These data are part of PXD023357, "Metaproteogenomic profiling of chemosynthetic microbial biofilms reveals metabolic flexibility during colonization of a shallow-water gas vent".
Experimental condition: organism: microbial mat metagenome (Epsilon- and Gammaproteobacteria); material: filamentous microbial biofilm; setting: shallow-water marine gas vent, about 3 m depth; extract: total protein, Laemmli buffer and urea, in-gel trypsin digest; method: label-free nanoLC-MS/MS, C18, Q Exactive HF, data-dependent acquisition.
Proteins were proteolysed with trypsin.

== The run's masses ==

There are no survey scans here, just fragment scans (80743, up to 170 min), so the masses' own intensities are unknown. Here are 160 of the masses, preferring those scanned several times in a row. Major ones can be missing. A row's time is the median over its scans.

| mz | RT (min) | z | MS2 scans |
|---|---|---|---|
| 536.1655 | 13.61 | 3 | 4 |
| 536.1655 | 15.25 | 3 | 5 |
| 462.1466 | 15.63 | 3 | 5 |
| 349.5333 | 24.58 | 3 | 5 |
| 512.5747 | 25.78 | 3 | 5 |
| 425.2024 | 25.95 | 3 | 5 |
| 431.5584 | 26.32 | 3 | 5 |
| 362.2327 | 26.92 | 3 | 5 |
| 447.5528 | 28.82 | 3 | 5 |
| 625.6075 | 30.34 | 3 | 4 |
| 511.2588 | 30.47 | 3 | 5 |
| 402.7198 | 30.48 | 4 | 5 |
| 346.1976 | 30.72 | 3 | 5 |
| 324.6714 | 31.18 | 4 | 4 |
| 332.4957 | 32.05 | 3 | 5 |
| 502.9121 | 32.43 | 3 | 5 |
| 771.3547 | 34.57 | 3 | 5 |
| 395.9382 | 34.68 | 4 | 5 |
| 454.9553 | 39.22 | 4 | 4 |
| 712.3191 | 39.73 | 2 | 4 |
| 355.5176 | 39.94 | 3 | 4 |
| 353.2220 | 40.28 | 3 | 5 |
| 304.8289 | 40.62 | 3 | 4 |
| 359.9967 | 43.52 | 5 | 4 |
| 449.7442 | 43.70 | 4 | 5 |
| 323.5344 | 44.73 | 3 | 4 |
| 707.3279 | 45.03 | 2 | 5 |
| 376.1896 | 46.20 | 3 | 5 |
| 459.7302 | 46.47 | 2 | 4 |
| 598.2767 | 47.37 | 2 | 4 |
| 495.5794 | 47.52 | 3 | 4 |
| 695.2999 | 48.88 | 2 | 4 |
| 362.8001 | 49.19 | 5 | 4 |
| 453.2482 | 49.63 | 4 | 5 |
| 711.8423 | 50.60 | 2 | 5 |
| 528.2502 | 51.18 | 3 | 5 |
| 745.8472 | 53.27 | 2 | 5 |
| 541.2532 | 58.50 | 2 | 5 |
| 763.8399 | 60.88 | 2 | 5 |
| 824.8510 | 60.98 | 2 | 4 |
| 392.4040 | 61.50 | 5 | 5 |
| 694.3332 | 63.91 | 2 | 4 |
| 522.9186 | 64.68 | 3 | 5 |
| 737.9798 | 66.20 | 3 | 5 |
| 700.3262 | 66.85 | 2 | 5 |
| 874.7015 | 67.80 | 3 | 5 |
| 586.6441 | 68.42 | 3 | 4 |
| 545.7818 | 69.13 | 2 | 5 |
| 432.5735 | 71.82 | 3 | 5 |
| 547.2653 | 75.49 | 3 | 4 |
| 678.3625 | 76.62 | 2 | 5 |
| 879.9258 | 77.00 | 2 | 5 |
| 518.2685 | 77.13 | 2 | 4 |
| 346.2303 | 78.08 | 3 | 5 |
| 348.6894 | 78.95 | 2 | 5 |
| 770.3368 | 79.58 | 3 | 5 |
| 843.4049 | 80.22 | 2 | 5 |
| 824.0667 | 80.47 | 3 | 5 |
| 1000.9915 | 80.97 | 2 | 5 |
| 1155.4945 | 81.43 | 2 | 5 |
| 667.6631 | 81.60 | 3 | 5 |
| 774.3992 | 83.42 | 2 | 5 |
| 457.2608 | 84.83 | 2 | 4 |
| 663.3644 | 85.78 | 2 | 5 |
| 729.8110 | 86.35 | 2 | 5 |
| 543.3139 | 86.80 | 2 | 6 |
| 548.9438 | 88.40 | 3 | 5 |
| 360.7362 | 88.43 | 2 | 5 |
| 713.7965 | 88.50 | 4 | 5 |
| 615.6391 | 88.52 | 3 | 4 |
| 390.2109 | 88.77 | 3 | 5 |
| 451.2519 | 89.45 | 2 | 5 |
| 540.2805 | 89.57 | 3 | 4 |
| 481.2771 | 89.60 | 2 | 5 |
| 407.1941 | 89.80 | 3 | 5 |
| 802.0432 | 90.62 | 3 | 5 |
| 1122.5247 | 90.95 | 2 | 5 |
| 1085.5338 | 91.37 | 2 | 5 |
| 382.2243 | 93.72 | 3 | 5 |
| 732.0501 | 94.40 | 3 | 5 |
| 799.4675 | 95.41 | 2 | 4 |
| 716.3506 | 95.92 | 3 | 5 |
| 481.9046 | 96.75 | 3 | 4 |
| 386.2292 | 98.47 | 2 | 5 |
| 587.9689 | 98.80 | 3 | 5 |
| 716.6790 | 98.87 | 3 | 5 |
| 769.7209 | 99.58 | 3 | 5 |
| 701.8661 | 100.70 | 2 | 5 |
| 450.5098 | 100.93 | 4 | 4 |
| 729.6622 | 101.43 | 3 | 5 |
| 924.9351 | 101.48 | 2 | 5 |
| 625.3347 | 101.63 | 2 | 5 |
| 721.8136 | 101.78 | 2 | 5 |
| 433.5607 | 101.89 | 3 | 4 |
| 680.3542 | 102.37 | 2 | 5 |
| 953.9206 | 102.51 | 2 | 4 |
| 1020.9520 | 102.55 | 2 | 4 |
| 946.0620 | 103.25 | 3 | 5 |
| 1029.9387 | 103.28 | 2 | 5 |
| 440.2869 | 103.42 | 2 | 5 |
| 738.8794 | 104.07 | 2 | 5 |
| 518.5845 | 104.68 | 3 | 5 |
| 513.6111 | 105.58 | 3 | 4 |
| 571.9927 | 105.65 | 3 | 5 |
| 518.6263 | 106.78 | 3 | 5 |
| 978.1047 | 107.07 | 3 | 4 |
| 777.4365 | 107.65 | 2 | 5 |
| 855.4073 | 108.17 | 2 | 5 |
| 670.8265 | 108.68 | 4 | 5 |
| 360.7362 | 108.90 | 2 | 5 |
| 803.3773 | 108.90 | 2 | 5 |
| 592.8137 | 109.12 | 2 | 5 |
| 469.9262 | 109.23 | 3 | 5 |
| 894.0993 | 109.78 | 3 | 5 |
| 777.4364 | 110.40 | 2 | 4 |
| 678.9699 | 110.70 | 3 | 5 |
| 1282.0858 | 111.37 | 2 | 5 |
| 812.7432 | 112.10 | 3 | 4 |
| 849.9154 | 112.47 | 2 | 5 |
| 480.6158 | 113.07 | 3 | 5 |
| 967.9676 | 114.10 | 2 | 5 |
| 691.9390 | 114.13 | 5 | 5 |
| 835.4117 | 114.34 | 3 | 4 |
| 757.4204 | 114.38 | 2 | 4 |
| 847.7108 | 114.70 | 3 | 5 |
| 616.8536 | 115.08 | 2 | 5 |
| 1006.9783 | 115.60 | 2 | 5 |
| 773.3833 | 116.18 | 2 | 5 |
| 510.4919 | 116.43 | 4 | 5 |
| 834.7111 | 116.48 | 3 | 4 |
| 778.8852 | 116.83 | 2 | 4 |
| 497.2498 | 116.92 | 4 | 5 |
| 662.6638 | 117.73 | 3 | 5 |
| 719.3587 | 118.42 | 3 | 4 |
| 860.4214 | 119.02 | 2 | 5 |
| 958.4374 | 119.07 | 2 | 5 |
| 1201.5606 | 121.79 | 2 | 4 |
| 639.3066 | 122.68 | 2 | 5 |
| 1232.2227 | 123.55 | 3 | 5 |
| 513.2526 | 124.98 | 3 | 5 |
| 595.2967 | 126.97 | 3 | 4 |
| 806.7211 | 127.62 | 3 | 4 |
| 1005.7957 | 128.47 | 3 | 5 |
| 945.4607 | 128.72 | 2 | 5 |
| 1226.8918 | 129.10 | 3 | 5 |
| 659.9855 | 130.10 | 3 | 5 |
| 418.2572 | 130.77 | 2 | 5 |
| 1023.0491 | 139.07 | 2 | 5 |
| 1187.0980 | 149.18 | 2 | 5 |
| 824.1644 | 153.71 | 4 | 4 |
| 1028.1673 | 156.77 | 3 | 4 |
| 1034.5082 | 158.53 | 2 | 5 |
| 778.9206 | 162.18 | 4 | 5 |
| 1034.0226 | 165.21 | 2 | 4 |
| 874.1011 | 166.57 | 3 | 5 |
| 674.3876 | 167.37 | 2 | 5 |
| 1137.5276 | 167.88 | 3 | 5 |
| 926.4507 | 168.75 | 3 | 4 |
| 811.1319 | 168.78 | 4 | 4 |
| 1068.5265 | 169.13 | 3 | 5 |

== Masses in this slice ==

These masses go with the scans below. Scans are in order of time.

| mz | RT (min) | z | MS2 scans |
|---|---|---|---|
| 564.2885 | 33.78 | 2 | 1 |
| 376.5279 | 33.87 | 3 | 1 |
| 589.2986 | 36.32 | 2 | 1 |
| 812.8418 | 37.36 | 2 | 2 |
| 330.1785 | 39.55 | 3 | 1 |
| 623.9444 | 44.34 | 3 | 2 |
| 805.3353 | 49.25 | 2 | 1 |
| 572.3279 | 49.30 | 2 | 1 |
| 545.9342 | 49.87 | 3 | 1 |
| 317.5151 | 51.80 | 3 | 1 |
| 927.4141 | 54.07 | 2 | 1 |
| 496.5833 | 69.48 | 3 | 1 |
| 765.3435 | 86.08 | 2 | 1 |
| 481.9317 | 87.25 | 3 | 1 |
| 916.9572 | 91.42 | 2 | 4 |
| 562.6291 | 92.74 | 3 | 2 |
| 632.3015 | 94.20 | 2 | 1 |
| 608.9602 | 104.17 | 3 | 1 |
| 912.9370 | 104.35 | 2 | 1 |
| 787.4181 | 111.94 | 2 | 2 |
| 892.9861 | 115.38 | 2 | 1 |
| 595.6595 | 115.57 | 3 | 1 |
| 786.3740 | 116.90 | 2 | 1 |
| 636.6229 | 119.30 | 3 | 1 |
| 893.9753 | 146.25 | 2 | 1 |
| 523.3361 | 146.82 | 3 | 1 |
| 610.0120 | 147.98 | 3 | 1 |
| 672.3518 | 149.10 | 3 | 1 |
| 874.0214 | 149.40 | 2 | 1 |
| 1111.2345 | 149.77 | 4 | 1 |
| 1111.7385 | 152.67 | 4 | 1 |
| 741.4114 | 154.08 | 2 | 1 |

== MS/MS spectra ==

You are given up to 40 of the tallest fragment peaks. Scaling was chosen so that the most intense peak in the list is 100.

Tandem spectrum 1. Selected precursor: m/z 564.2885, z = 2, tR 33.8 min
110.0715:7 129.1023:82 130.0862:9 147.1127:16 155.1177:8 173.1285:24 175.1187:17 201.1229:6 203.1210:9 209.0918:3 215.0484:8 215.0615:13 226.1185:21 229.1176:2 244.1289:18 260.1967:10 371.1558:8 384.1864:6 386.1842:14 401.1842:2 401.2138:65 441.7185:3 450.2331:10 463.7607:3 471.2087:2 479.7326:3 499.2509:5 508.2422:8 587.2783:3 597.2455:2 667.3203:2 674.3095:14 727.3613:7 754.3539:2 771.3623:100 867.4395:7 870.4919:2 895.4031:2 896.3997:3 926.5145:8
Explained peaks: 771.3623 is y7, 401.2138 is y3, 244.1289 is int. DK, 175.1187 is y1, 674.3095 is y6, 386.1842 is y7++, 450.2331 is y8++, 371.1558 is int. PSAD, 727.3613 is b7, 384.1864 is y3-NH3, 201.1229 is a2, 441.7185 is y8-NH3++, 587.2783 is y5, 229.1176 is b2
Leading candidate: IDKPSADPER (confidence 99%)

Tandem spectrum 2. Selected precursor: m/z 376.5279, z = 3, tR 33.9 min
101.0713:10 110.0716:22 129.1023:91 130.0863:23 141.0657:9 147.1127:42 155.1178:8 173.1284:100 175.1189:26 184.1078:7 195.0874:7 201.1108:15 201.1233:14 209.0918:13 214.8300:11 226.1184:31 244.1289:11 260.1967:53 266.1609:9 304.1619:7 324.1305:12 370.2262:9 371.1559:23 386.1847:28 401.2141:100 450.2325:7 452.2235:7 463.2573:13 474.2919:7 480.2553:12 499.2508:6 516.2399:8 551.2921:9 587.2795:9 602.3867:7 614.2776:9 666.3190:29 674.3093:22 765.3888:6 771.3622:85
Same neutral mass as scan 1, at another charge and at about the same time. The peaks in common include scan 1's y1, y3, y5, y6, y7, y7++ and y8++.
Explained peaks: 401.2141 is y3, 771.3622 is y7, 386.1847 is y7++, 175.1189 is y1, 371.1559 is int. PSAD, 674.3093 is y6, 201.1108 is y3++, 201.1233 is a2, 587.2795 is y5, 516.2399 is y4, 304.1619 is y2, 450.2325 is y8++
Leading candidate: IDKPSADPER (confidence 99%)

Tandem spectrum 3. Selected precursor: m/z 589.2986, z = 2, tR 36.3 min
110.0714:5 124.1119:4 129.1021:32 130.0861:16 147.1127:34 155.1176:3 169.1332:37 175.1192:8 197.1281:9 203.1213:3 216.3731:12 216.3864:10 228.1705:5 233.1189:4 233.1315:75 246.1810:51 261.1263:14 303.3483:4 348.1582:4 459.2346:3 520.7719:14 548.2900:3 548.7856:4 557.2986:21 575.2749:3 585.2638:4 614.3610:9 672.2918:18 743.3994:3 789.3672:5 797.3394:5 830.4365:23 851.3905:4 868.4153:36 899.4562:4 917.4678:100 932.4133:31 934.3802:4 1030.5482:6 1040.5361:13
Explained peaks: 917.4678 is y8, 233.1315 is a2, 246.1810 is y2, 868.4153 is b8-CH4SO, 147.1127 is y1, 129.1021 is y1-H2O, 932.4133 is b8, 830.4365 is y7, 557.2986 is precursor-CH4SO++, 130.0861 is y1-NH3, 261.1263 is b2, 614.3610 is y5, 197.1281 is b2-CH4SO, 1030.5482 is y9, 228.1705 is y2-H2O, 348.1582 is b3, 899.4562 is y8-H2O, 459.2346 is y8++, 743.3994 is y6
Leading candidate: M[Oxidation]ISSERPDVK (confidence 99%)

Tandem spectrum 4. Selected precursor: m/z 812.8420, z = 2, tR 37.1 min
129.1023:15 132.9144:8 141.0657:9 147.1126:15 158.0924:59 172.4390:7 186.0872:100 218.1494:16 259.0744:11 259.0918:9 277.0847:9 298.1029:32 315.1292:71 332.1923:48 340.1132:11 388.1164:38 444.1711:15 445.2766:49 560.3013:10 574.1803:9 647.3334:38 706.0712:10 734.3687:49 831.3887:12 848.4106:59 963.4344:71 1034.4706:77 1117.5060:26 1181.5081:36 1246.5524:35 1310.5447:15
Explained peaks: 186.0872 is b2, 1034.4706 is y10, 315.1292 is b3, 963.4344 is y9, 848.4106 is y8, 158.0924 is a2, 445.2766 is y4, 734.3687 is y7, 332.1923 is y3, 647.3334 is y6, 1181.5081 is y11, 1246.5524 is y12-CH4SO, 298.1029 is b3-NH3, 1117.5060 is y11-CH4SO, 218.1494 is y2, 129.1023 is y1-H2O, 444.1711 is b4, 1310.5447 is y12, 147.1126 is y1, 831.3887 is y8-NH3, 259.0744 is int. EM[Oxidation]-H2O, 560.3013 is y5, 259.0918 is int. EE, 277.0847 is int. EM[Oxidation], 574.1803 is b5-NH3
Leading candidate: NAEEM[Oxidation]ADNSSDLNAK (confidence 99%)

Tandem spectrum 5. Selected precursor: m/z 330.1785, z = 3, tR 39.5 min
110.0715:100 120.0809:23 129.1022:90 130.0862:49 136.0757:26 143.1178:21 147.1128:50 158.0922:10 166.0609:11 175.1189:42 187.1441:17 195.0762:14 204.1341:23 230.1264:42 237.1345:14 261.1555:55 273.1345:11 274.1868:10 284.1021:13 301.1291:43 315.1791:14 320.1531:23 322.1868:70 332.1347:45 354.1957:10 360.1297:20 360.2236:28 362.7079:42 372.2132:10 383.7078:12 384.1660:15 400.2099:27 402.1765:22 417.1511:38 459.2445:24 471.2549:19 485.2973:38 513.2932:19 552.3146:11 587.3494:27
Explained peaks: 110.0715 is Imm-H, 129.1022 is y1-H2O, 261.1555 is y3, 147.1128 is y1, 130.0862 is y1-NH3, 362.7079 is y7++, 360.2236 is y4, 587.3494 is y6, 136.0757 is Imm-Y, 204.1341 is y2, 402.1765 is b3, 471.2549 is y5-NH3, 384.1660 is b3-H2O, 354.1957 is y7-NH3++
Leading candidate: TYHVQVGGK (confidence 99%)

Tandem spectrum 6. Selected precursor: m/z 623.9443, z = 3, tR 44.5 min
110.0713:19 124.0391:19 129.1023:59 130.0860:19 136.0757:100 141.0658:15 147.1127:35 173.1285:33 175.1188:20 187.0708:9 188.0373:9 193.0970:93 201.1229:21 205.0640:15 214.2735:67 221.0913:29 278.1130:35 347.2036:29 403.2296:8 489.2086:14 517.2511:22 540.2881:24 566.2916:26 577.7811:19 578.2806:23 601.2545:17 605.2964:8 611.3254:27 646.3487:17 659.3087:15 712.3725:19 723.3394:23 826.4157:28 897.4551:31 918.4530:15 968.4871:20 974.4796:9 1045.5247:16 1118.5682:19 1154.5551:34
Explained peaks: 136.0757 is Imm-Y, 193.0970 is a2, 129.1023 is y1-H2O, 147.1127 is y1, 1154.5551 is y11, 897.4551 is y8, 221.0913 is b2, 826.4157 is y7, 611.3254 is y5, 540.2881 is y4, 578.2806 is y11++ isotope, 723.3394 is y13++, 968.4871 is y9, 110.0713 is Imm-H, 577.7811 is y11++, 712.3725 is y6, 130.0860 is y1-NH3, 205.0640 is int. GM[Oxidation], 659.3087 is y12++, 489.2086 is b5-CH4SO, 187.0708 is int. GE, 403.2296 is y3
Leading candidate: YGM[Oxidation]GQYGEAANTAHQQK (confidence 99%)

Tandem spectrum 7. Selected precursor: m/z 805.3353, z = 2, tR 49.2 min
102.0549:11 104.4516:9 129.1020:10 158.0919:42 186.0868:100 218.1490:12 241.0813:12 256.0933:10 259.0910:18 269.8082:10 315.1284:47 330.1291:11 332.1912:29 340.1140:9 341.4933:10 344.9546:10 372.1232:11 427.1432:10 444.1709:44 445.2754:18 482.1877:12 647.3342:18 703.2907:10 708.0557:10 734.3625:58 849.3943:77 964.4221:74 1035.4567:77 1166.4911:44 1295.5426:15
Relative to scan 4, this peptide measures about 15.01 Da lighter. The peaks in common include that scan's b2, b3, b4, y2, y3, y4, y6 and y7. Moved by the same mass: scan 4's y11 to 1166.4911, y12 to 1295.5426.
Explained peaks: 186.0868 is b2, 849.3943 is y8, 1035.4567 is y10, 964.4221 is y9, 734.3625 is y7, 315.1284 is b3, 1166.4911 is y11, 444.1709 is b4, 158.0919 is a2, 332.1912 is y3, 647.3342 is y6, 445.2754 is y4, 259.0910 is int. EE, 1295.5426 is y12, 218.1490 is y2, 241.0813 is int. EE-H2O, 330.1291 is int. AEE, 102.0549 is Imm-E, 427.1432 is b4-NH3, 129.1020 is y1-H2O
Leading candidate: NAEEMADN[Deamidated]SSDLNAK (confidence 99%)

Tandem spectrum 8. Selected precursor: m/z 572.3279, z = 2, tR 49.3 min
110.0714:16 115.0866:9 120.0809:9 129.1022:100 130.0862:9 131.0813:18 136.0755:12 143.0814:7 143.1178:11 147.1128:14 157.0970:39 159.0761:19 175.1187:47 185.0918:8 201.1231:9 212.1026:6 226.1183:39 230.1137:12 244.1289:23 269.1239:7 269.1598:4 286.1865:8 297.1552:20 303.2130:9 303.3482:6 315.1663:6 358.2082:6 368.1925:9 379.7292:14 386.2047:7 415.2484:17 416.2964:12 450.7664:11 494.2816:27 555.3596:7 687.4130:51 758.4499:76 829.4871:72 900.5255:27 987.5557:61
Explained peaks: 129.1022 is a2, 758.4499 is y7, 829.4871 is y8, 987.5557 is y10, 687.4130 is y6, 175.1187 is y1, 226.1183 is b3-H2O, 157.0970 is b2, 494.2816 is y10++, 900.5255 is y9, 244.1289 is b3, 297.1552 is b4-H2O, 159.0761 is int. SA, 131.0813 is int. SA-CO, 415.2484 is y8++, 379.7292 is y7++, 416.2964 is y3, 230.1137 is int. SAA, 450.7664 is y9++, 303.2130 is y2, 115.0866 is int. AA-CO, 368.1925 is b5-H2O, 286.1865 is y2-NH3, 143.0814 is int. AA, 555.3596 is y5-NH3, 386.2047 is b5, 358.2082 is a5, 315.1663 is b4, 212.1026 is int. SAA-H2O
Leading candidate: GVSAAADGVIKR (confidence 99%)

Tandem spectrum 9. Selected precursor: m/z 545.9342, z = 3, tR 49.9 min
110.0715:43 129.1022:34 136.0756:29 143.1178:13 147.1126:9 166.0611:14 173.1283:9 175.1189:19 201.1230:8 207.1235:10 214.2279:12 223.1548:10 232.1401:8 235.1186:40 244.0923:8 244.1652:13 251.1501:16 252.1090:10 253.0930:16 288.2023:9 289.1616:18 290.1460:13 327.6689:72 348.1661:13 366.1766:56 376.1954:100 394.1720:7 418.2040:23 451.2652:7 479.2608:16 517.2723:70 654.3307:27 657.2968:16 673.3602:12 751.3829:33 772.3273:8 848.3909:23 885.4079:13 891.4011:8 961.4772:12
Explained peaks: 376.1954 is y6++, 327.6689 is y5++, 517.2723 is y4, 366.1766 is b3, 110.0715 is Imm-H, 235.1186 is int. PH, 751.3829 is y6, 136.0756 is Imm-Y, 654.3307 is y5, 418.2040 is y3, 175.1189 is y1, 289.1616 is y2, 479.2608 is b4, 251.1501 is int. HL, 253.0930 is int. DH, 885.4079 is b7, 348.1661 is b3-H2O, 207.1235 is int. PH-CO, 223.1548 is int. HL-CO, 244.0923 is int. QD, 201.1230 is a2, 451.2652 is a4
Leading candidate: IDHLYQDPHVENR (confidence 99%)

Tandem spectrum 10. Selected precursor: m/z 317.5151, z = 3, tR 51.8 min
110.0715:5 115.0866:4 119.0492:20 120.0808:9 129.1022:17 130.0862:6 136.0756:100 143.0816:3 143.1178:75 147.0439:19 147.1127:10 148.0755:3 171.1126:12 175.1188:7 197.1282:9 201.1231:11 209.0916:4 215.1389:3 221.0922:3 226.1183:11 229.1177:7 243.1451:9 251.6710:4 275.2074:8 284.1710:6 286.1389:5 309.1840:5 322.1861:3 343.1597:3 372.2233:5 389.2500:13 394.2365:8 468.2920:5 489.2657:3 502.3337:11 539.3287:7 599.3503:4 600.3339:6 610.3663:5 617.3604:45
Explained peaks: 136.0756 is Imm-Y, 143.1178 is int. GI-CO, 617.3604 is y5, 129.1022 is y1-H2O, 389.2500 is y3, 171.1126 is int. GI, 201.1231 is int. ID-CO, 502.3337 is y4, 147.1127 is y1, 243.1451 is int. NK, 275.2074 is y2, 394.2365 is y7++, 229.1177 is int. ID, 130.0862 is y1-NH3, 600.3339 is y5-NH3, 309.1840 is y5++, 372.2233 is y3-NH3, 286.1389 is int. GID, 599.3503 is y5-H2O, 251.6710 is y4++, 221.0922 is b2, 343.1597 is int. DLN
Leading candidate: YGIDLNKK (confidence 99%)

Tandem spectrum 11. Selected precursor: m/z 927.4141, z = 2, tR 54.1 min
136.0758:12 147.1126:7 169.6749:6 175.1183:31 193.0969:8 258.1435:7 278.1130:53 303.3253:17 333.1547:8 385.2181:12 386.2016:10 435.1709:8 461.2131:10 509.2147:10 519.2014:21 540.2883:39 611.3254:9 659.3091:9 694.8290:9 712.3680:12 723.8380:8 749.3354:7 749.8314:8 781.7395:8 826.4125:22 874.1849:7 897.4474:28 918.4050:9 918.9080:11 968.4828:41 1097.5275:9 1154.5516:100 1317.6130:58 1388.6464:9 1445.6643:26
Against scan 6, the neutral mass is about 16.00 Da lighter. The peaks in common include that scan's y4, y5, y6, y7, y8, y9, y11 and y12++.
Explained peaks: 1154.5516 is y11, 1317.6130 is y12, 968.4828 is y9, 540.2883 is y4, 897.4474 is y8, 1445.6643 is y13, 826.4125 is y7, 519.2014 is b5-H2O, 136.0758 is Imm-Y, 712.3680 is y6, 385.2181 is y3-H2O, 918.9080 is precursor-NH3++, 386.2016 is y3-NH3, 1097.5275 is y10, 659.3091 is y12++, 918.4050 is precursor-H2O++, 611.3254 is y5, 193.0969 is a2, 258.1435 is y2-NH3, 147.1126 is y1
Leading candidate: YGMGQYGEAANTAHQQK (confidence 98%)

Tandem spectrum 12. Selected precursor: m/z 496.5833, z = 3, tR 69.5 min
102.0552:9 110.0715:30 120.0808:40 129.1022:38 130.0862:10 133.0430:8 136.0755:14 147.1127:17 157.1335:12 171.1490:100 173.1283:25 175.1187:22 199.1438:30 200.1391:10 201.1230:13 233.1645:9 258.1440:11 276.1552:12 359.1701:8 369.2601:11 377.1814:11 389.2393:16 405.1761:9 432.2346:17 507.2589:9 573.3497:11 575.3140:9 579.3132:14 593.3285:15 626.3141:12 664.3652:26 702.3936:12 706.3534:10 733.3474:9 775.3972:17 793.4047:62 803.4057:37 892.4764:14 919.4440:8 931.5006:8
Explained peaks: 120.0808 is Imm-F, 110.0715 is Imm-H, 175.1187 is y1, 432.2346 is y3, 702.3936 is b6, 626.3141 is y5, 369.2601 is b3, 573.3497 is b5, 102.0552 is Imm-E, 919.4440 is b8, 133.0430 is Imm-C(cam)
Leading candidate: RIVFGEC[Carbamidomethyl]GHAWR (confidence 99%)

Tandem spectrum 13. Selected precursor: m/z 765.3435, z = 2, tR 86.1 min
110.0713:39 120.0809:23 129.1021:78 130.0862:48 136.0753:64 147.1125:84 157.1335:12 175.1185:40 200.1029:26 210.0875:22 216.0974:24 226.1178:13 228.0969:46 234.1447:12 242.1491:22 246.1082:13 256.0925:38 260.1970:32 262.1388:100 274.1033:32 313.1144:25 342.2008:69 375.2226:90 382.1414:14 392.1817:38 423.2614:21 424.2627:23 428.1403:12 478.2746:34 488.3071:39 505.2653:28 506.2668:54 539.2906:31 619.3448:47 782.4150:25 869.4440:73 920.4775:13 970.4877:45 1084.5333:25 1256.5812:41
Explained peaks: 262.1388 is y2, 375.2226 is y3, 147.1125 is y1, 129.1021 is y1-H2O, 869.4440 is y7, 342.2008 is int. IID, 136.0753 is Imm-Y, 130.0862 is y1-NH3, 619.3448 is y5, 970.4877 is y8, 1256.5812 is y11, 488.3071 is y4, 256.0925 is b3-H2O, 274.1033 is b3, 1084.5333 is y9, 782.4150 is y6, 313.1144 is b4-H2O, 216.0974 is int. NT, 382.1414 is int. SYM, 246.1082 is a3, 428.1403 is b5-H2O
Leading candidate: DGTGDNTSYMIIDK (confidence 99%)

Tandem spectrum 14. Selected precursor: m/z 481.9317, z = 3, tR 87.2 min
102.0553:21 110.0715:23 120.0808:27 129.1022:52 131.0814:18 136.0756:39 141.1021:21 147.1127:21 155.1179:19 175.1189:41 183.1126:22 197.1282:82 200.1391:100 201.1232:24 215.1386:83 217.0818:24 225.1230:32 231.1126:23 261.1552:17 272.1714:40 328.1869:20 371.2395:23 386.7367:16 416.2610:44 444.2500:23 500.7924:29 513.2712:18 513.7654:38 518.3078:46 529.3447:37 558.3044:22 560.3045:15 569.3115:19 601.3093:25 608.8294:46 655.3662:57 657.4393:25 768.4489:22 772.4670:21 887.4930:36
Explained peaks: 200.1391 is a2, 608.8294 is y10++, 416.2610 is y3, 175.1189 is y1, 529.3447 is y4, 887.4930 is y7, 500.7924 is y8++, 657.4393 is y5, 444.2500 is y7++, 558.3044 is y9++, 772.4670 is y6, 386.7367 is y6++
Leading candidate: NITDIDDKIIQR (confidence 99%)

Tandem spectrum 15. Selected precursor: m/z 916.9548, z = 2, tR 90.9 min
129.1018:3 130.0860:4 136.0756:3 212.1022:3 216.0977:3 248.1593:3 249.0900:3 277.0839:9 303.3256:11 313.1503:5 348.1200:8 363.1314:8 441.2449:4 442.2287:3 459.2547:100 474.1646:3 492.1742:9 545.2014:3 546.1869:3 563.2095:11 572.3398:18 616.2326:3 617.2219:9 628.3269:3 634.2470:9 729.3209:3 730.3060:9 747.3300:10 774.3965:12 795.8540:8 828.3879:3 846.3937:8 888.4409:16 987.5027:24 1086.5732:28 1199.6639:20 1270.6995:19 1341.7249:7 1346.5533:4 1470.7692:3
Explained peaks: -
Leading candidate: none found

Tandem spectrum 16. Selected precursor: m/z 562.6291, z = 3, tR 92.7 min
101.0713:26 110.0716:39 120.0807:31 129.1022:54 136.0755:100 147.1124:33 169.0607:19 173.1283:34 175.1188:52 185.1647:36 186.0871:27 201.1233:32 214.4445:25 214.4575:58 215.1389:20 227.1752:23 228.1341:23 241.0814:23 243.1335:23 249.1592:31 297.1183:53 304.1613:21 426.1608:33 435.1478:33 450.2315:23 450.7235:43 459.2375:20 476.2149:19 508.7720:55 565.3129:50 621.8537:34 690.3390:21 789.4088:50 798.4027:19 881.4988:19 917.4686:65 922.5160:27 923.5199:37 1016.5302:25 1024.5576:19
Explained peaks: 917.4686 is y7, 508.7720 is y8++, 297.1183 is b3-H2O, 175.1188 is y1, 789.4088 is y6, 565.3129 is y9++, 450.7235 is y7-NH3++, 621.8537 is y10++, 426.1608 is b4-H2O, 101.0713 is Imm-Q, 1016.5302 is y8, 450.2315 is y7-H2O++, 304.1613 is y2, 459.2375 is y7++, 169.0607 is b2-H2O
Leading candidate: EGQELIVQIN[Deamidated]KEER (confidence 95%)

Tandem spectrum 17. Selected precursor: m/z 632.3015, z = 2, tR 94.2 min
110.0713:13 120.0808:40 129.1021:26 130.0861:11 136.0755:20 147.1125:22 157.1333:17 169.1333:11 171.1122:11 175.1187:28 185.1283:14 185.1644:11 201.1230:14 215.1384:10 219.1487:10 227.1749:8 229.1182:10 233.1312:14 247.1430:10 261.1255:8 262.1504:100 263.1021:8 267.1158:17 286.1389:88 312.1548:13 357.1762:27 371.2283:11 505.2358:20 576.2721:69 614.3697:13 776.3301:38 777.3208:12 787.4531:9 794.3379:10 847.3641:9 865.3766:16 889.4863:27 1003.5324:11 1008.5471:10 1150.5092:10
Explained peaks: 262.1504 is y2, 286.1389 is b3, 576.2721 is y6, 776.3301 is y7-H2O, 175.1187 is y1, 357.1762 is int. GDLA, 505.2358 is y5, 157.1333 is int. LA-CO, 865.3766 is y8, 185.1283 is int. LA, 201.1230 is int. DL-CO, 777.3208 is y7-NH3, 171.1122 is b2, 794.3379 is y7, 1150.5092 is y11, 229.1182 is int. DL, 847.3641 is y8-H2O
Leading candidate: IGDLAW[Dioxidation]AAGDSR (confidence 90%)

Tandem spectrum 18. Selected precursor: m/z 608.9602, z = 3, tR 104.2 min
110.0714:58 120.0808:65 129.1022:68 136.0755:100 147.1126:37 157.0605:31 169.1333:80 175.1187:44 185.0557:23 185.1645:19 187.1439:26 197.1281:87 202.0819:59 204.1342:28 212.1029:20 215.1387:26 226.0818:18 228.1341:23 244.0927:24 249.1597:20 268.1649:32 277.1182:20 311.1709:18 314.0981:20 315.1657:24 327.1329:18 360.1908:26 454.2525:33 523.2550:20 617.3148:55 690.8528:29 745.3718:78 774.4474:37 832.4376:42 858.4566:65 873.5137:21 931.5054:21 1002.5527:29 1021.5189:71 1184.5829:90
Explained peaks: 136.0755 is Imm-Y, 1184.5829 is y9, 197.1281 is int. PV, 169.1333 is int. PV-CO, 745.3718 is y6, 1021.5189 is y8, 858.4566 is y7, 202.0819 is b2, 110.0714 is Imm-H, 617.3148 is y5, 175.1187 is y1, 454.2525 is y4, 690.8528 is y11++, 360.1908 is int. PVY, 244.0927 is int. NE, 185.0557 is b2-NH3, 212.1029 is int. NP, 523.2550 is int. PVYY, 314.0981 is b3-NH3, 327.1329 is int. YY, 311.1709 is int. NPV, 226.0818 is int. NE-H2O
Leading candidate: SNENPVYYIQYAHAR (confidence 99%)

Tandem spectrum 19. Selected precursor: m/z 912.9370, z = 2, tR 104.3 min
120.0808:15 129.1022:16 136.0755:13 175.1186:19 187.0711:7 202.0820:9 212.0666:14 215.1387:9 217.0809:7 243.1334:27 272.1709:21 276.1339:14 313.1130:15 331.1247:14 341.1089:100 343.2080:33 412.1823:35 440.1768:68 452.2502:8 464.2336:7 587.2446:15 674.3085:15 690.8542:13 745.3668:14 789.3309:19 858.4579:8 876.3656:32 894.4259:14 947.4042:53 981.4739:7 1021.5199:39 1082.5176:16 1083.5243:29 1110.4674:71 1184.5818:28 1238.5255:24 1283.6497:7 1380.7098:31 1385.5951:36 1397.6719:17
The same neutral mass as scan 18, in a different charge state and at about the same time. Recurring here: scan 18's b2, y1, y6, y7, y8, y9 and y11++.
Explained peaks: 1021.5199 is y8, 1380.7098 is y11, 1184.5818 is y9, 175.1186 is y1, 313.1130 is b3-H2O, 745.3668 is y6, 331.1247 is b3, 690.8542 is y11++, 136.0755 is Imm-Y, 202.0820 is b2, 858.4579 is y7, 1283.6497 is y10
Leading candidate: SNENPVYYIQYAHAR (confidence 99%)

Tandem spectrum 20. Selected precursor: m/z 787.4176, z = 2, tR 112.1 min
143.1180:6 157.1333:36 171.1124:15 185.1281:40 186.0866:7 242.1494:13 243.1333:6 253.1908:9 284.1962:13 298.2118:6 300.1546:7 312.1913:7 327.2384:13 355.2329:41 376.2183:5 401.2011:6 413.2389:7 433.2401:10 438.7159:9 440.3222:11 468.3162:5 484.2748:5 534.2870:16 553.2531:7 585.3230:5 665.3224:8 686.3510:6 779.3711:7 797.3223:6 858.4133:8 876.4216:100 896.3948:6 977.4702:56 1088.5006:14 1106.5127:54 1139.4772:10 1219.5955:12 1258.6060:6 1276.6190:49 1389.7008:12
Explained peaks: 876.4216 is y9, 977.4702 is y10, 1106.5127 is y11, 1276.6190 is y13, 355.2329 is b4, 185.1281 is b2, 157.1333 is a2, 534.2870 is y6, 171.1124 is int. IG, 1088.5006 is y11-H2O, 284.1962 is int. IIG, 327.2384 is a4, 1219.5955 is y12, 1389.7008 is y14, 440.3222 is a5, 433.2401 is y5, 438.7159 is y9++, 858.4133 is y9-H2O, 665.3224 is y7, 779.3711 is y8, 300.1546 is int. GLE, 413.2389 is int. IGLE, 298.2118 is b3, 243.1333 is int. LE, 143.1180 is int. IG-CO, 686.3510 is y14-H2O++, 401.2011 is int. GLET, 1258.6060 is y13-H2O, 376.2183 is y4, 468.3162 is b5
Leading candidate: AIIGLETPNMTGGTAK (confidence 99%)

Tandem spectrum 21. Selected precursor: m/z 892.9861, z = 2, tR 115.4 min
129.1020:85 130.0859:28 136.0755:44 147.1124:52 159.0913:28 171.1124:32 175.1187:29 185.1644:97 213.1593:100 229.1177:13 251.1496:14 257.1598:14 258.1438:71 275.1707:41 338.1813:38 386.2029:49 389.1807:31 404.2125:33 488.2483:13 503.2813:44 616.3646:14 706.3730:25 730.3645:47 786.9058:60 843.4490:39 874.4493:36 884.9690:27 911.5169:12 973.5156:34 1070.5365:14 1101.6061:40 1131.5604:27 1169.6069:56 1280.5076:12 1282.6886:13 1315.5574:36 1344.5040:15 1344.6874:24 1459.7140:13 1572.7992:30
Explained peaks: 213.1593 is b2, 185.1644 is a2, 129.1020 is y1-H2O, 258.1438 is y2-NH3, 786.9058 is y13++, 1169.6069 is b10, 147.1124 is y1, 386.2029 is y3-H2O, 730.3645 is y12++, 503.2813 is y4, 275.1707 is y2, 1101.6061 is y9, 843.4490 is y14++, 874.4493 is y7, 973.5156 is y8, 404.2125 is y3, 1572.7992 is y13, 130.0859 is y1-NH3, 1344.6874 is y11, 257.1598 is y2-H2O, 616.3646 is y5, 1282.6886 is b11, 1459.7140 is y12, 229.1177 is int. ID, 911.5169 is b8
Leading candidate: VLIDNEKVQ[Deamidated]EIVEQK (confidence 98%)

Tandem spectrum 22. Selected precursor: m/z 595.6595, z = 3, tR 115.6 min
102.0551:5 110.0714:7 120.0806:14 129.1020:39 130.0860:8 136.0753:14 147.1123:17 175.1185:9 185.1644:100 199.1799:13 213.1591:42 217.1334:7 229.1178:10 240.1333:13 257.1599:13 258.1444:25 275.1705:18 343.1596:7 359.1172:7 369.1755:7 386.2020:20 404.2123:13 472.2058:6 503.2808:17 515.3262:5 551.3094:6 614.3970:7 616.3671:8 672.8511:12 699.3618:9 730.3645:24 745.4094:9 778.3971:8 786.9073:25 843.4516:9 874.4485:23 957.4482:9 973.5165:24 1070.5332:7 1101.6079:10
Same neutral mass as scan 21, in a different charge state and at about the same time. Shared peaks include that scan's y4, y5, y7, y8, y9, y12++, y13++ and y14++.
Explained peaks: 185.1644 is a2, 213.1591 is b2, 129.1020 is y1-H2O, 786.9073 is y13++, 258.1444 is y2-NH3, 730.3645 is y12++, 973.5165 is y8, 874.4485 is y7, 386.2020 is y3-H2O, 275.1705 is y2, 503.2808 is y4, 147.1123 is y1, 257.1599 is y2-H2O, 404.2123 is y3, 672.8511 is y11++, 229.1178 is int. ID, 1101.6079 is y9, 745.4094 is y6, 843.4516 is y14++, 130.0860 is y1-NH3, 616.3671 is y5, 778.3971 is y13-NH3++, 343.1596 is int. IDN, 359.1172 is int. DNE, 551.3094 is y9++, 472.2058 is int. IDNE, 102.0551 is Imm-E
Leading candidate: VLIDNEKVQ[Deamidated]EIVEQK (confidence 99%)

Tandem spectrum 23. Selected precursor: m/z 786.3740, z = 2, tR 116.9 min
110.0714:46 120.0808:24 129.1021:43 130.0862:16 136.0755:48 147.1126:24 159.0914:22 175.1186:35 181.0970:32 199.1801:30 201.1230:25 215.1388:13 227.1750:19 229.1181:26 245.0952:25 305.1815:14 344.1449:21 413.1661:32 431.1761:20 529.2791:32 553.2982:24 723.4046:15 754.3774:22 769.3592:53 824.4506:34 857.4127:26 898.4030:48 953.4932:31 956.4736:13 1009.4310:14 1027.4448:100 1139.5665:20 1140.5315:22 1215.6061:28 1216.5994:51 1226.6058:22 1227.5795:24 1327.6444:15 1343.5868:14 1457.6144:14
Explained peaks: 129.1021 is y1-H2O, 824.4506 is y8, 181.0970 is b2-CH4SO, 953.4932 is y9, 245.0952 is b2, 201.1230 is y2-NH3, 120.0808 is Imm-F, 147.1126 is y1, 553.2982 is y5, 1226.6058 is y11, 754.3774 is precursor-CH4SO++, 159.0914 is Imm-W, 1139.5665 is y10, 130.0862 is y1-NH3, 1327.6444 is y12, 723.4046 is y7, 305.1815 is y3
Leading candidate: M[Oxidation]PTSWETGITFSAK (confidence 99%)

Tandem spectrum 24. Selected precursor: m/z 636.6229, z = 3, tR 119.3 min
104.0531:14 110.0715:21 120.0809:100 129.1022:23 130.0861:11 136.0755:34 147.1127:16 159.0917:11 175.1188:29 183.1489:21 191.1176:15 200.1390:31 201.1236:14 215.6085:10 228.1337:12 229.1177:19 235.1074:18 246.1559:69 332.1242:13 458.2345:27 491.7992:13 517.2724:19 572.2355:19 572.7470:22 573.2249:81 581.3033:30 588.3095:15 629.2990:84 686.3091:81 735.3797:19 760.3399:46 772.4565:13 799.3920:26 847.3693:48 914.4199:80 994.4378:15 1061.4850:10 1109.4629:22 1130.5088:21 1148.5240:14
Explained peaks: 120.0809 is Imm-F, 629.2990 is y6, 573.2249 is b5, 686.3091 is b6, 914.4199 is b8, 246.1559 is y2, 847.3693 is y8, 760.3399 is y7, 175.1188 is y1, 458.2345 is y4, 799.3920 is b7, 1109.4629 is y10, 1130.5088 is b10-H2O, 229.1177 is int. DI, 235.1074 is int. FS, 994.4378 is y9, 104.0531 is Imm-M, 1148.5240 is b10, 201.1236 is int. DI-CO, 1061.4850 is b9
Leading candidate: RDGEDIIDFSMGNPDAR (confidence 99%)

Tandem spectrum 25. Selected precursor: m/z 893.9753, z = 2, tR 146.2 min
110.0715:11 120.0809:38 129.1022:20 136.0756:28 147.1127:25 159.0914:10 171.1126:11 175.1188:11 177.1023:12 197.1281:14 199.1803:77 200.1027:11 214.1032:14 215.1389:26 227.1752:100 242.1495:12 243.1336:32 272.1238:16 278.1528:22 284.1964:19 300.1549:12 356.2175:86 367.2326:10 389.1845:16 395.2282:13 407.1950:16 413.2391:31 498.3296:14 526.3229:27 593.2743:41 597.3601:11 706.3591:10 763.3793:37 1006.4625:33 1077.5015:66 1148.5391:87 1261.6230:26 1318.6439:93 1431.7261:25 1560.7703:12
Explained peaks: 227.1752 is b2, 1318.6439 is y12, 1148.5391 is y10, 356.2175 is b3, 199.1803 is a2, 1077.5015 is y9, 593.2743 is y4, 763.3793 is y6, 1006.4625 is y8, 243.1336 is int. LE, 413.2391 is int. LEIG, 526.3229 is b5, 215.1389 is int. LE-CO, 1261.6230 is y11, 1431.7261 is y13, 147.1127 is y1, 278.1528 is y2, 129.1022 is y1-H2O, 284.1964 is int. IGL, 389.1845 is y3-H2O, 407.1950 is y3, 498.3296 is a5, 1560.7703 is y14, 242.1495 is int. GLA, 300.1549 is int. EIG, 171.1126 is int. IG, 706.3591 is y5, 159.0914 is Imm-W
Leading candidate: ILEIGLAANEGLWEMK (confidence 99%)

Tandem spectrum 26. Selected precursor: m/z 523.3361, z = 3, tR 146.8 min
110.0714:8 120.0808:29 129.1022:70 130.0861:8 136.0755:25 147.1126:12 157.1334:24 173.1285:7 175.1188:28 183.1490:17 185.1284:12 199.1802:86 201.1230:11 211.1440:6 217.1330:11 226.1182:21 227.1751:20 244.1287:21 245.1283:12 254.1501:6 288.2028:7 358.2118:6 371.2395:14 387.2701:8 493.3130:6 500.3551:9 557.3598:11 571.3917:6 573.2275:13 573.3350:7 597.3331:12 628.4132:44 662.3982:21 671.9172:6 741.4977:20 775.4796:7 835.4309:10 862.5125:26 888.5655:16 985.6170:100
Explained peaks: 985.6170 is y9, 199.1802 is a2, 628.4132 is y6, 120.0808 is Imm-F, 175.1188 is y1, 157.1334 is int. AL-CO, 244.1287 is int. DK, 227.1751 is b2, 741.4977 is y7, 888.5655 is y8, 245.1283 is int. PF, 185.1284 is int. AL, 217.1330 is int. PF-CO, 557.3598 is y10++, 500.3551 is y4, 387.2701 is y3, 288.2028 is y2, 571.3917 is y5, 358.2118 is int. PFL, 493.3130 is y9++
Leading candidate: LILDKPFLGALVLR (confidence 99%)

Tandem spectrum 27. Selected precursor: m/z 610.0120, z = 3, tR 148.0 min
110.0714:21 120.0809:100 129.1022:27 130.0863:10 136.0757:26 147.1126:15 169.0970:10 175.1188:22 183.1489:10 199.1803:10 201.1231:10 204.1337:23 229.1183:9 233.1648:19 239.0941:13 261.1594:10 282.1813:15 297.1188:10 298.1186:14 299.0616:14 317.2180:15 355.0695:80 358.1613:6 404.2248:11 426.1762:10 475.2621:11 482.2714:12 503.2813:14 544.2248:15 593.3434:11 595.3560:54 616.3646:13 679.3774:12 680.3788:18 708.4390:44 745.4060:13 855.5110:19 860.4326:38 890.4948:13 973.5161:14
Explained peaks: 120.0809 is Imm-F, 595.3560 is b6, 708.4390 is b7, 860.4326 is y8, 129.1022 is y1-H2O, 204.1337 is y2, 233.1648 is int. IF-CO, 855.5110 is b8, 317.2180 is y3, 282.1813 is int. PAI, 147.1126 is y1, 973.5161 is y9, 503.2813 is y5, 616.3646 is y6, 745.4060 is y7, 482.2714 is b5, 201.1231 is int. ID-CO, 169.0970 is int. AP, 130.0863 is y1-NH3, 261.1594 is int. IF, 229.1183 is int. ID, 358.1613 is int. IDE
Leading candidate: KNAPAIIFIDEIDAIGK (confidence 99%)

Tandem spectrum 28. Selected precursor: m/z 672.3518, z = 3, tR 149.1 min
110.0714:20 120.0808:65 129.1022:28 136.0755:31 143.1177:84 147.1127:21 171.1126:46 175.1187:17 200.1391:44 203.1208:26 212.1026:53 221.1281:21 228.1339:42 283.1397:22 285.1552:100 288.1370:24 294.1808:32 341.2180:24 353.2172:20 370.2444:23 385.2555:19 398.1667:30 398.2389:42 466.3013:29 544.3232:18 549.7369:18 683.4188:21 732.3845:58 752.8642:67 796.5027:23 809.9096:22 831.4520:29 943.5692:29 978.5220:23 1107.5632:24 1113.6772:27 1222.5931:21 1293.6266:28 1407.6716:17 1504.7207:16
Explained peaks: 285.1552 is b3, 143.1177 is a2, 752.8642 is y13++, 120.0808 is Imm-F, 732.3845 is y6, 212.1026 is int. PN, 171.1126 is b2, 200.1391 is int. LN-CO, 228.1339 is int. LN, 398.2389 is b4, 294.1808 is y2, 398.1667 is int. PNAD, 831.4520 is y7, 129.1022 is y1-H2O, 1293.6266 is y11, 288.1370 is int. VGM, 1107.5632 is y9, 341.2180 is int. LNL, 978.5220 is y8, 370.2444 is a4, 283.1397 is int. PNA, 147.1127 is y1, 1222.5931 is y10, 110.0714 is Imm-H, 544.3232 is y4, 1407.6716 is y12, 1504.7207 is y13
Leading candidate: GLNLLPNADEFVGMHIFK (confidence 99%)

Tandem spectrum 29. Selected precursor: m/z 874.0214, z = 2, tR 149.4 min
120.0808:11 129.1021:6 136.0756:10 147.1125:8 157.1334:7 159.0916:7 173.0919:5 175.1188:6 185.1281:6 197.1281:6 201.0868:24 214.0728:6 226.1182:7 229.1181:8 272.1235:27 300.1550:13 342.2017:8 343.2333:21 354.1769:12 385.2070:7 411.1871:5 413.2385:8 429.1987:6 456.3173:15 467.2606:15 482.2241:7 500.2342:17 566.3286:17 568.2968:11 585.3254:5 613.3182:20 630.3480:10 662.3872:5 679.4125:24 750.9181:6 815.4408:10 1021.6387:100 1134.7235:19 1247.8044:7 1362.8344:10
Explained peaks: 1021.6387 is y9, 272.1235 is b3, 679.4125 is int. PQQLVL, 201.0868 is b2, 343.2333 is y3, 613.3182 is b6, 1134.7235 is y10, 566.3286 is int. PQQLV, 500.2342 is b5, 456.3173 is y4, 467.2606 is int. LPQQ, 300.1550 is int. ALD, 354.1769 is int. PQQ, 1362.8344 is y12, 342.2017 is int. LDL, 147.1125 is y1, 413.2385 is int. ALDL, 229.1181 is int. LD, 157.1334 is int. AL-CO, 1247.8044 is y11, 226.1182 is int. PQ, 482.2241 is b5-H2O, 385.2070 is b4, 129.1021 is y1-H2O, 429.1987 is int. EALD, 185.1281 is int. AL, 197.1281 is int. PV, 173.0919 is a2, 585.3254 is a6
Leading candidate: AEALDLLPQQLVLPVK (confidence 99%)

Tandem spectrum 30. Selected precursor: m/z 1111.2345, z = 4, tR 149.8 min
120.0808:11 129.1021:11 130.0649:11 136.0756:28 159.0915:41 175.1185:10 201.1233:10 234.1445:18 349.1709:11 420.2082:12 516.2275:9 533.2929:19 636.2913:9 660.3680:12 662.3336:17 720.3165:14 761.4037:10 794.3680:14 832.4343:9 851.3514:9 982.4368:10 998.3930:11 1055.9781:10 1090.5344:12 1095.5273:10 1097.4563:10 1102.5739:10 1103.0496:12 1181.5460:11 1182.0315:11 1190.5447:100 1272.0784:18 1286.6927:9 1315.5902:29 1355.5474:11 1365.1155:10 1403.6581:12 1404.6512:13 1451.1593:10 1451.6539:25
Explained peaks: 1190.5447 is y22++, 159.0915 is Imm-W, 1315.5902 is y24++, 136.0756 is Imm-Y, 1451.6539 is y27++ isotope, 533.2929 is y5, 1272.0784 is y23++, 234.1445 is y2, 662.3336 is y6, 720.3165 is b7, 1404.6512 is y13 isotope, 1403.6581 is y13, 420.2082 is y4, 1090.5344 is y10, 129.1021 is y1-H2O, 1355.5474 is b12, 1181.5460 is y22-H2O++, 120.0808 is Imm-F, 998.3930 is b9, 349.1709 is y3, 1182.0315 is y22-NH3++, 761.4037 is y7, 1097.4563 is b10, 1055.9781 is y19++, 1451.1593 is y27++, 201.1233 is a2, 1365.1155 is y25++, 982.4368 is y18++, 832.4343 is y8, 636.2913 is y17+++, 516.2275 is b5, 851.3514 is b8
Leading candidate: LDDTAGFMM[Oxidation]VEEWGDVSYPTAFGMEDKSPEEEAVELADSK (confidence 75%); LDDTAGFM[Oxidation]MVEEWGDVSYPTAFGMEDKSPEEEAVELADSK (confidence 20%)

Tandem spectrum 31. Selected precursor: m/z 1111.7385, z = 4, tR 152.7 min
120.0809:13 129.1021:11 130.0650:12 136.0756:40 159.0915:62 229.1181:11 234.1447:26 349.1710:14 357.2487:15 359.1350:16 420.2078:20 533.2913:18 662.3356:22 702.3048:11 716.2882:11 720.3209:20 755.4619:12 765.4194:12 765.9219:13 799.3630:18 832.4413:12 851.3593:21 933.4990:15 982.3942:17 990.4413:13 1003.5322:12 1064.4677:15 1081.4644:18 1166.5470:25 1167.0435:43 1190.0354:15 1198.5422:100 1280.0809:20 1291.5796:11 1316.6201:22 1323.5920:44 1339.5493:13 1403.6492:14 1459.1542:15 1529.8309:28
Explained peaks: 1198.5422 is y22++, 159.0915 is Imm-W, 1323.5920 is y24++, 1167.0435 is y22-CH4SO++ isotope, 136.0756 is Imm-Y, 234.1447 is y2, 1166.5470 is y22-CH4SO++, 662.3356 is y6, 1316.6201 is y12, 851.3593 is b8, 420.2078 is y4, 1280.0809 is y23++, 720.3209 is b7, 1081.4644 is b10, 799.3630 is y22+++, 533.2913 is y5, 982.3942 is b9, 359.1350 is int. WGD, 1459.1542 is y27++, 1190.0354 is y22-NH3++, 1403.6492 is y13, 349.1710 is y3, 1339.5493 is b12, 120.0809 is Imm-F, 990.4413 is y18++, 832.4413 is y8, 229.1181 is b2, 702.3048 is b7-H2O, 129.1021 is y1-H2O
Leading candidate: LDDTAGFMMVEEWGDVSYPTAFGM[Oxidation]EDKSPEEEAVELADSK isolated at M+2 (confidence 90%)

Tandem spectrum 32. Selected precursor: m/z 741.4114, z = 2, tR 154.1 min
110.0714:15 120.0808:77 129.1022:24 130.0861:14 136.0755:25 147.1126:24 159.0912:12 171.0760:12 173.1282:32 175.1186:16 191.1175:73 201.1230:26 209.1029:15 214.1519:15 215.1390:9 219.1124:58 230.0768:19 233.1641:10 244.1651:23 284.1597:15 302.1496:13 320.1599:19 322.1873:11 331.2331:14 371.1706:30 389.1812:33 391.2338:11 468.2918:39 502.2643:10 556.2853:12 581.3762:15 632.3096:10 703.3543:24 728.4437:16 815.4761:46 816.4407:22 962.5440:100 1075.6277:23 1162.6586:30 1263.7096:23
Explained peaks: 962.5440 is y8, 120.0808 is Imm-F, 191.1175 is a2, 219.1124 is b2, 815.4761 is y7, 468.2918 is y4, 389.1812 is b4-H2O, 173.1282 is int. SI-CO, 1162.6586 is y10, 201.1230 is int. SI, 129.1022 is y1-H2O, 147.1126 is y1, 1263.7096 is y11, 1075.6277 is y9, 320.1599 is b3, 728.4437 is y6, 581.3762 is y5, 110.0714 is Imm-H, 209.1029 is int. HA, 331.2331 is y3, 130.0861 is y1-NH3, 302.1496 is b3-H2O, 322.1873 is int. IHA, 502.2643 is b5-H2O
Leading candidate: AFTSIFSFIHALK (confidence 99%)

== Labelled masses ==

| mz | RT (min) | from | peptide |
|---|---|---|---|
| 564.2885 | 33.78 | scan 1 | IDKPSADPER |
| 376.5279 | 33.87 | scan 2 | IDKPSADPER |
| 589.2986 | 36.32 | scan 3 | M[Oxidation]ISSERPDVK |
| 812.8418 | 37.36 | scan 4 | NAEEM[Oxidation]ADNSSDLNAK |
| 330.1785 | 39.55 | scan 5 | TYHVQVGGK |
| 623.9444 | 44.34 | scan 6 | YGM[Oxidation]GQYGEAANTAHQQK |
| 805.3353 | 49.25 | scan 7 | NAEEMADN[Deamidated]SSDLNAK |
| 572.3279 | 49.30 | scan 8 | GVSAAADGVIKR |
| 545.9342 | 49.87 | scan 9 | IDHLYQDPHVENR |
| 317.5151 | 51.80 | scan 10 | YGIDLNKK |
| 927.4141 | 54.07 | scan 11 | YGMGQYGEAANTAHQQK |
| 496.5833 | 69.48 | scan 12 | RIVFGEC[Carbamidomethyl]GHAWR |
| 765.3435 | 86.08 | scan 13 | DGTGDNTSYMIIDK |
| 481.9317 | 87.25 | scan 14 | NITDIDDKIIQR |
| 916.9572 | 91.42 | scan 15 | unassigned |
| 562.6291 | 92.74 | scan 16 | EGQELIVQIN[Deamidated]KEER |
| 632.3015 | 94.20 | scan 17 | IGDLAW[Dioxidation]AAGDSR |
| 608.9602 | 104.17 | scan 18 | SNENPVYYIQYAHAR |
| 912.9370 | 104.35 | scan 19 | SNENPVYYIQYAHAR |
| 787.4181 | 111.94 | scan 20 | AIIGLETPNMTGGTAK |
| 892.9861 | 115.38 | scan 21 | VLIDNEKVQ[Deamidated]EIVEQK |
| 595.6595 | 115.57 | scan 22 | VLIDNEKVQ[Deamidated]EIVEQK |
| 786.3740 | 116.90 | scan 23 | M[Oxidation]PTSWETGITFSAK |
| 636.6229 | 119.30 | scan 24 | RDGEDIIDFSMGNPDAR |
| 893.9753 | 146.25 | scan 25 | ILEIGLAANEGLWEMK |
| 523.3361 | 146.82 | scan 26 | LILDKPFLGALVLR |
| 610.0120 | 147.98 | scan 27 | KNAPAIIFIDEIDAIGK |
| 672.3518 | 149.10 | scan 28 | GLNLLPNADEFVGMHIFK |
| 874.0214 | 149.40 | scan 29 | AEALDLLPQQLVLPVK |
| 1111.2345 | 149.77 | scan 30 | LDDTAGFMM[Oxidation]VEEWGDVSYPTAFGMEDKSPEEEAVELADSK (site uncertain) |
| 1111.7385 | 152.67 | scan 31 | LDDTAGFMMVEEWGDVSYPTAFGM[Oxidation]EDKSPEEEAVELADSK isolated at M+2 |
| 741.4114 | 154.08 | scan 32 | AFTSIFSFIHALK |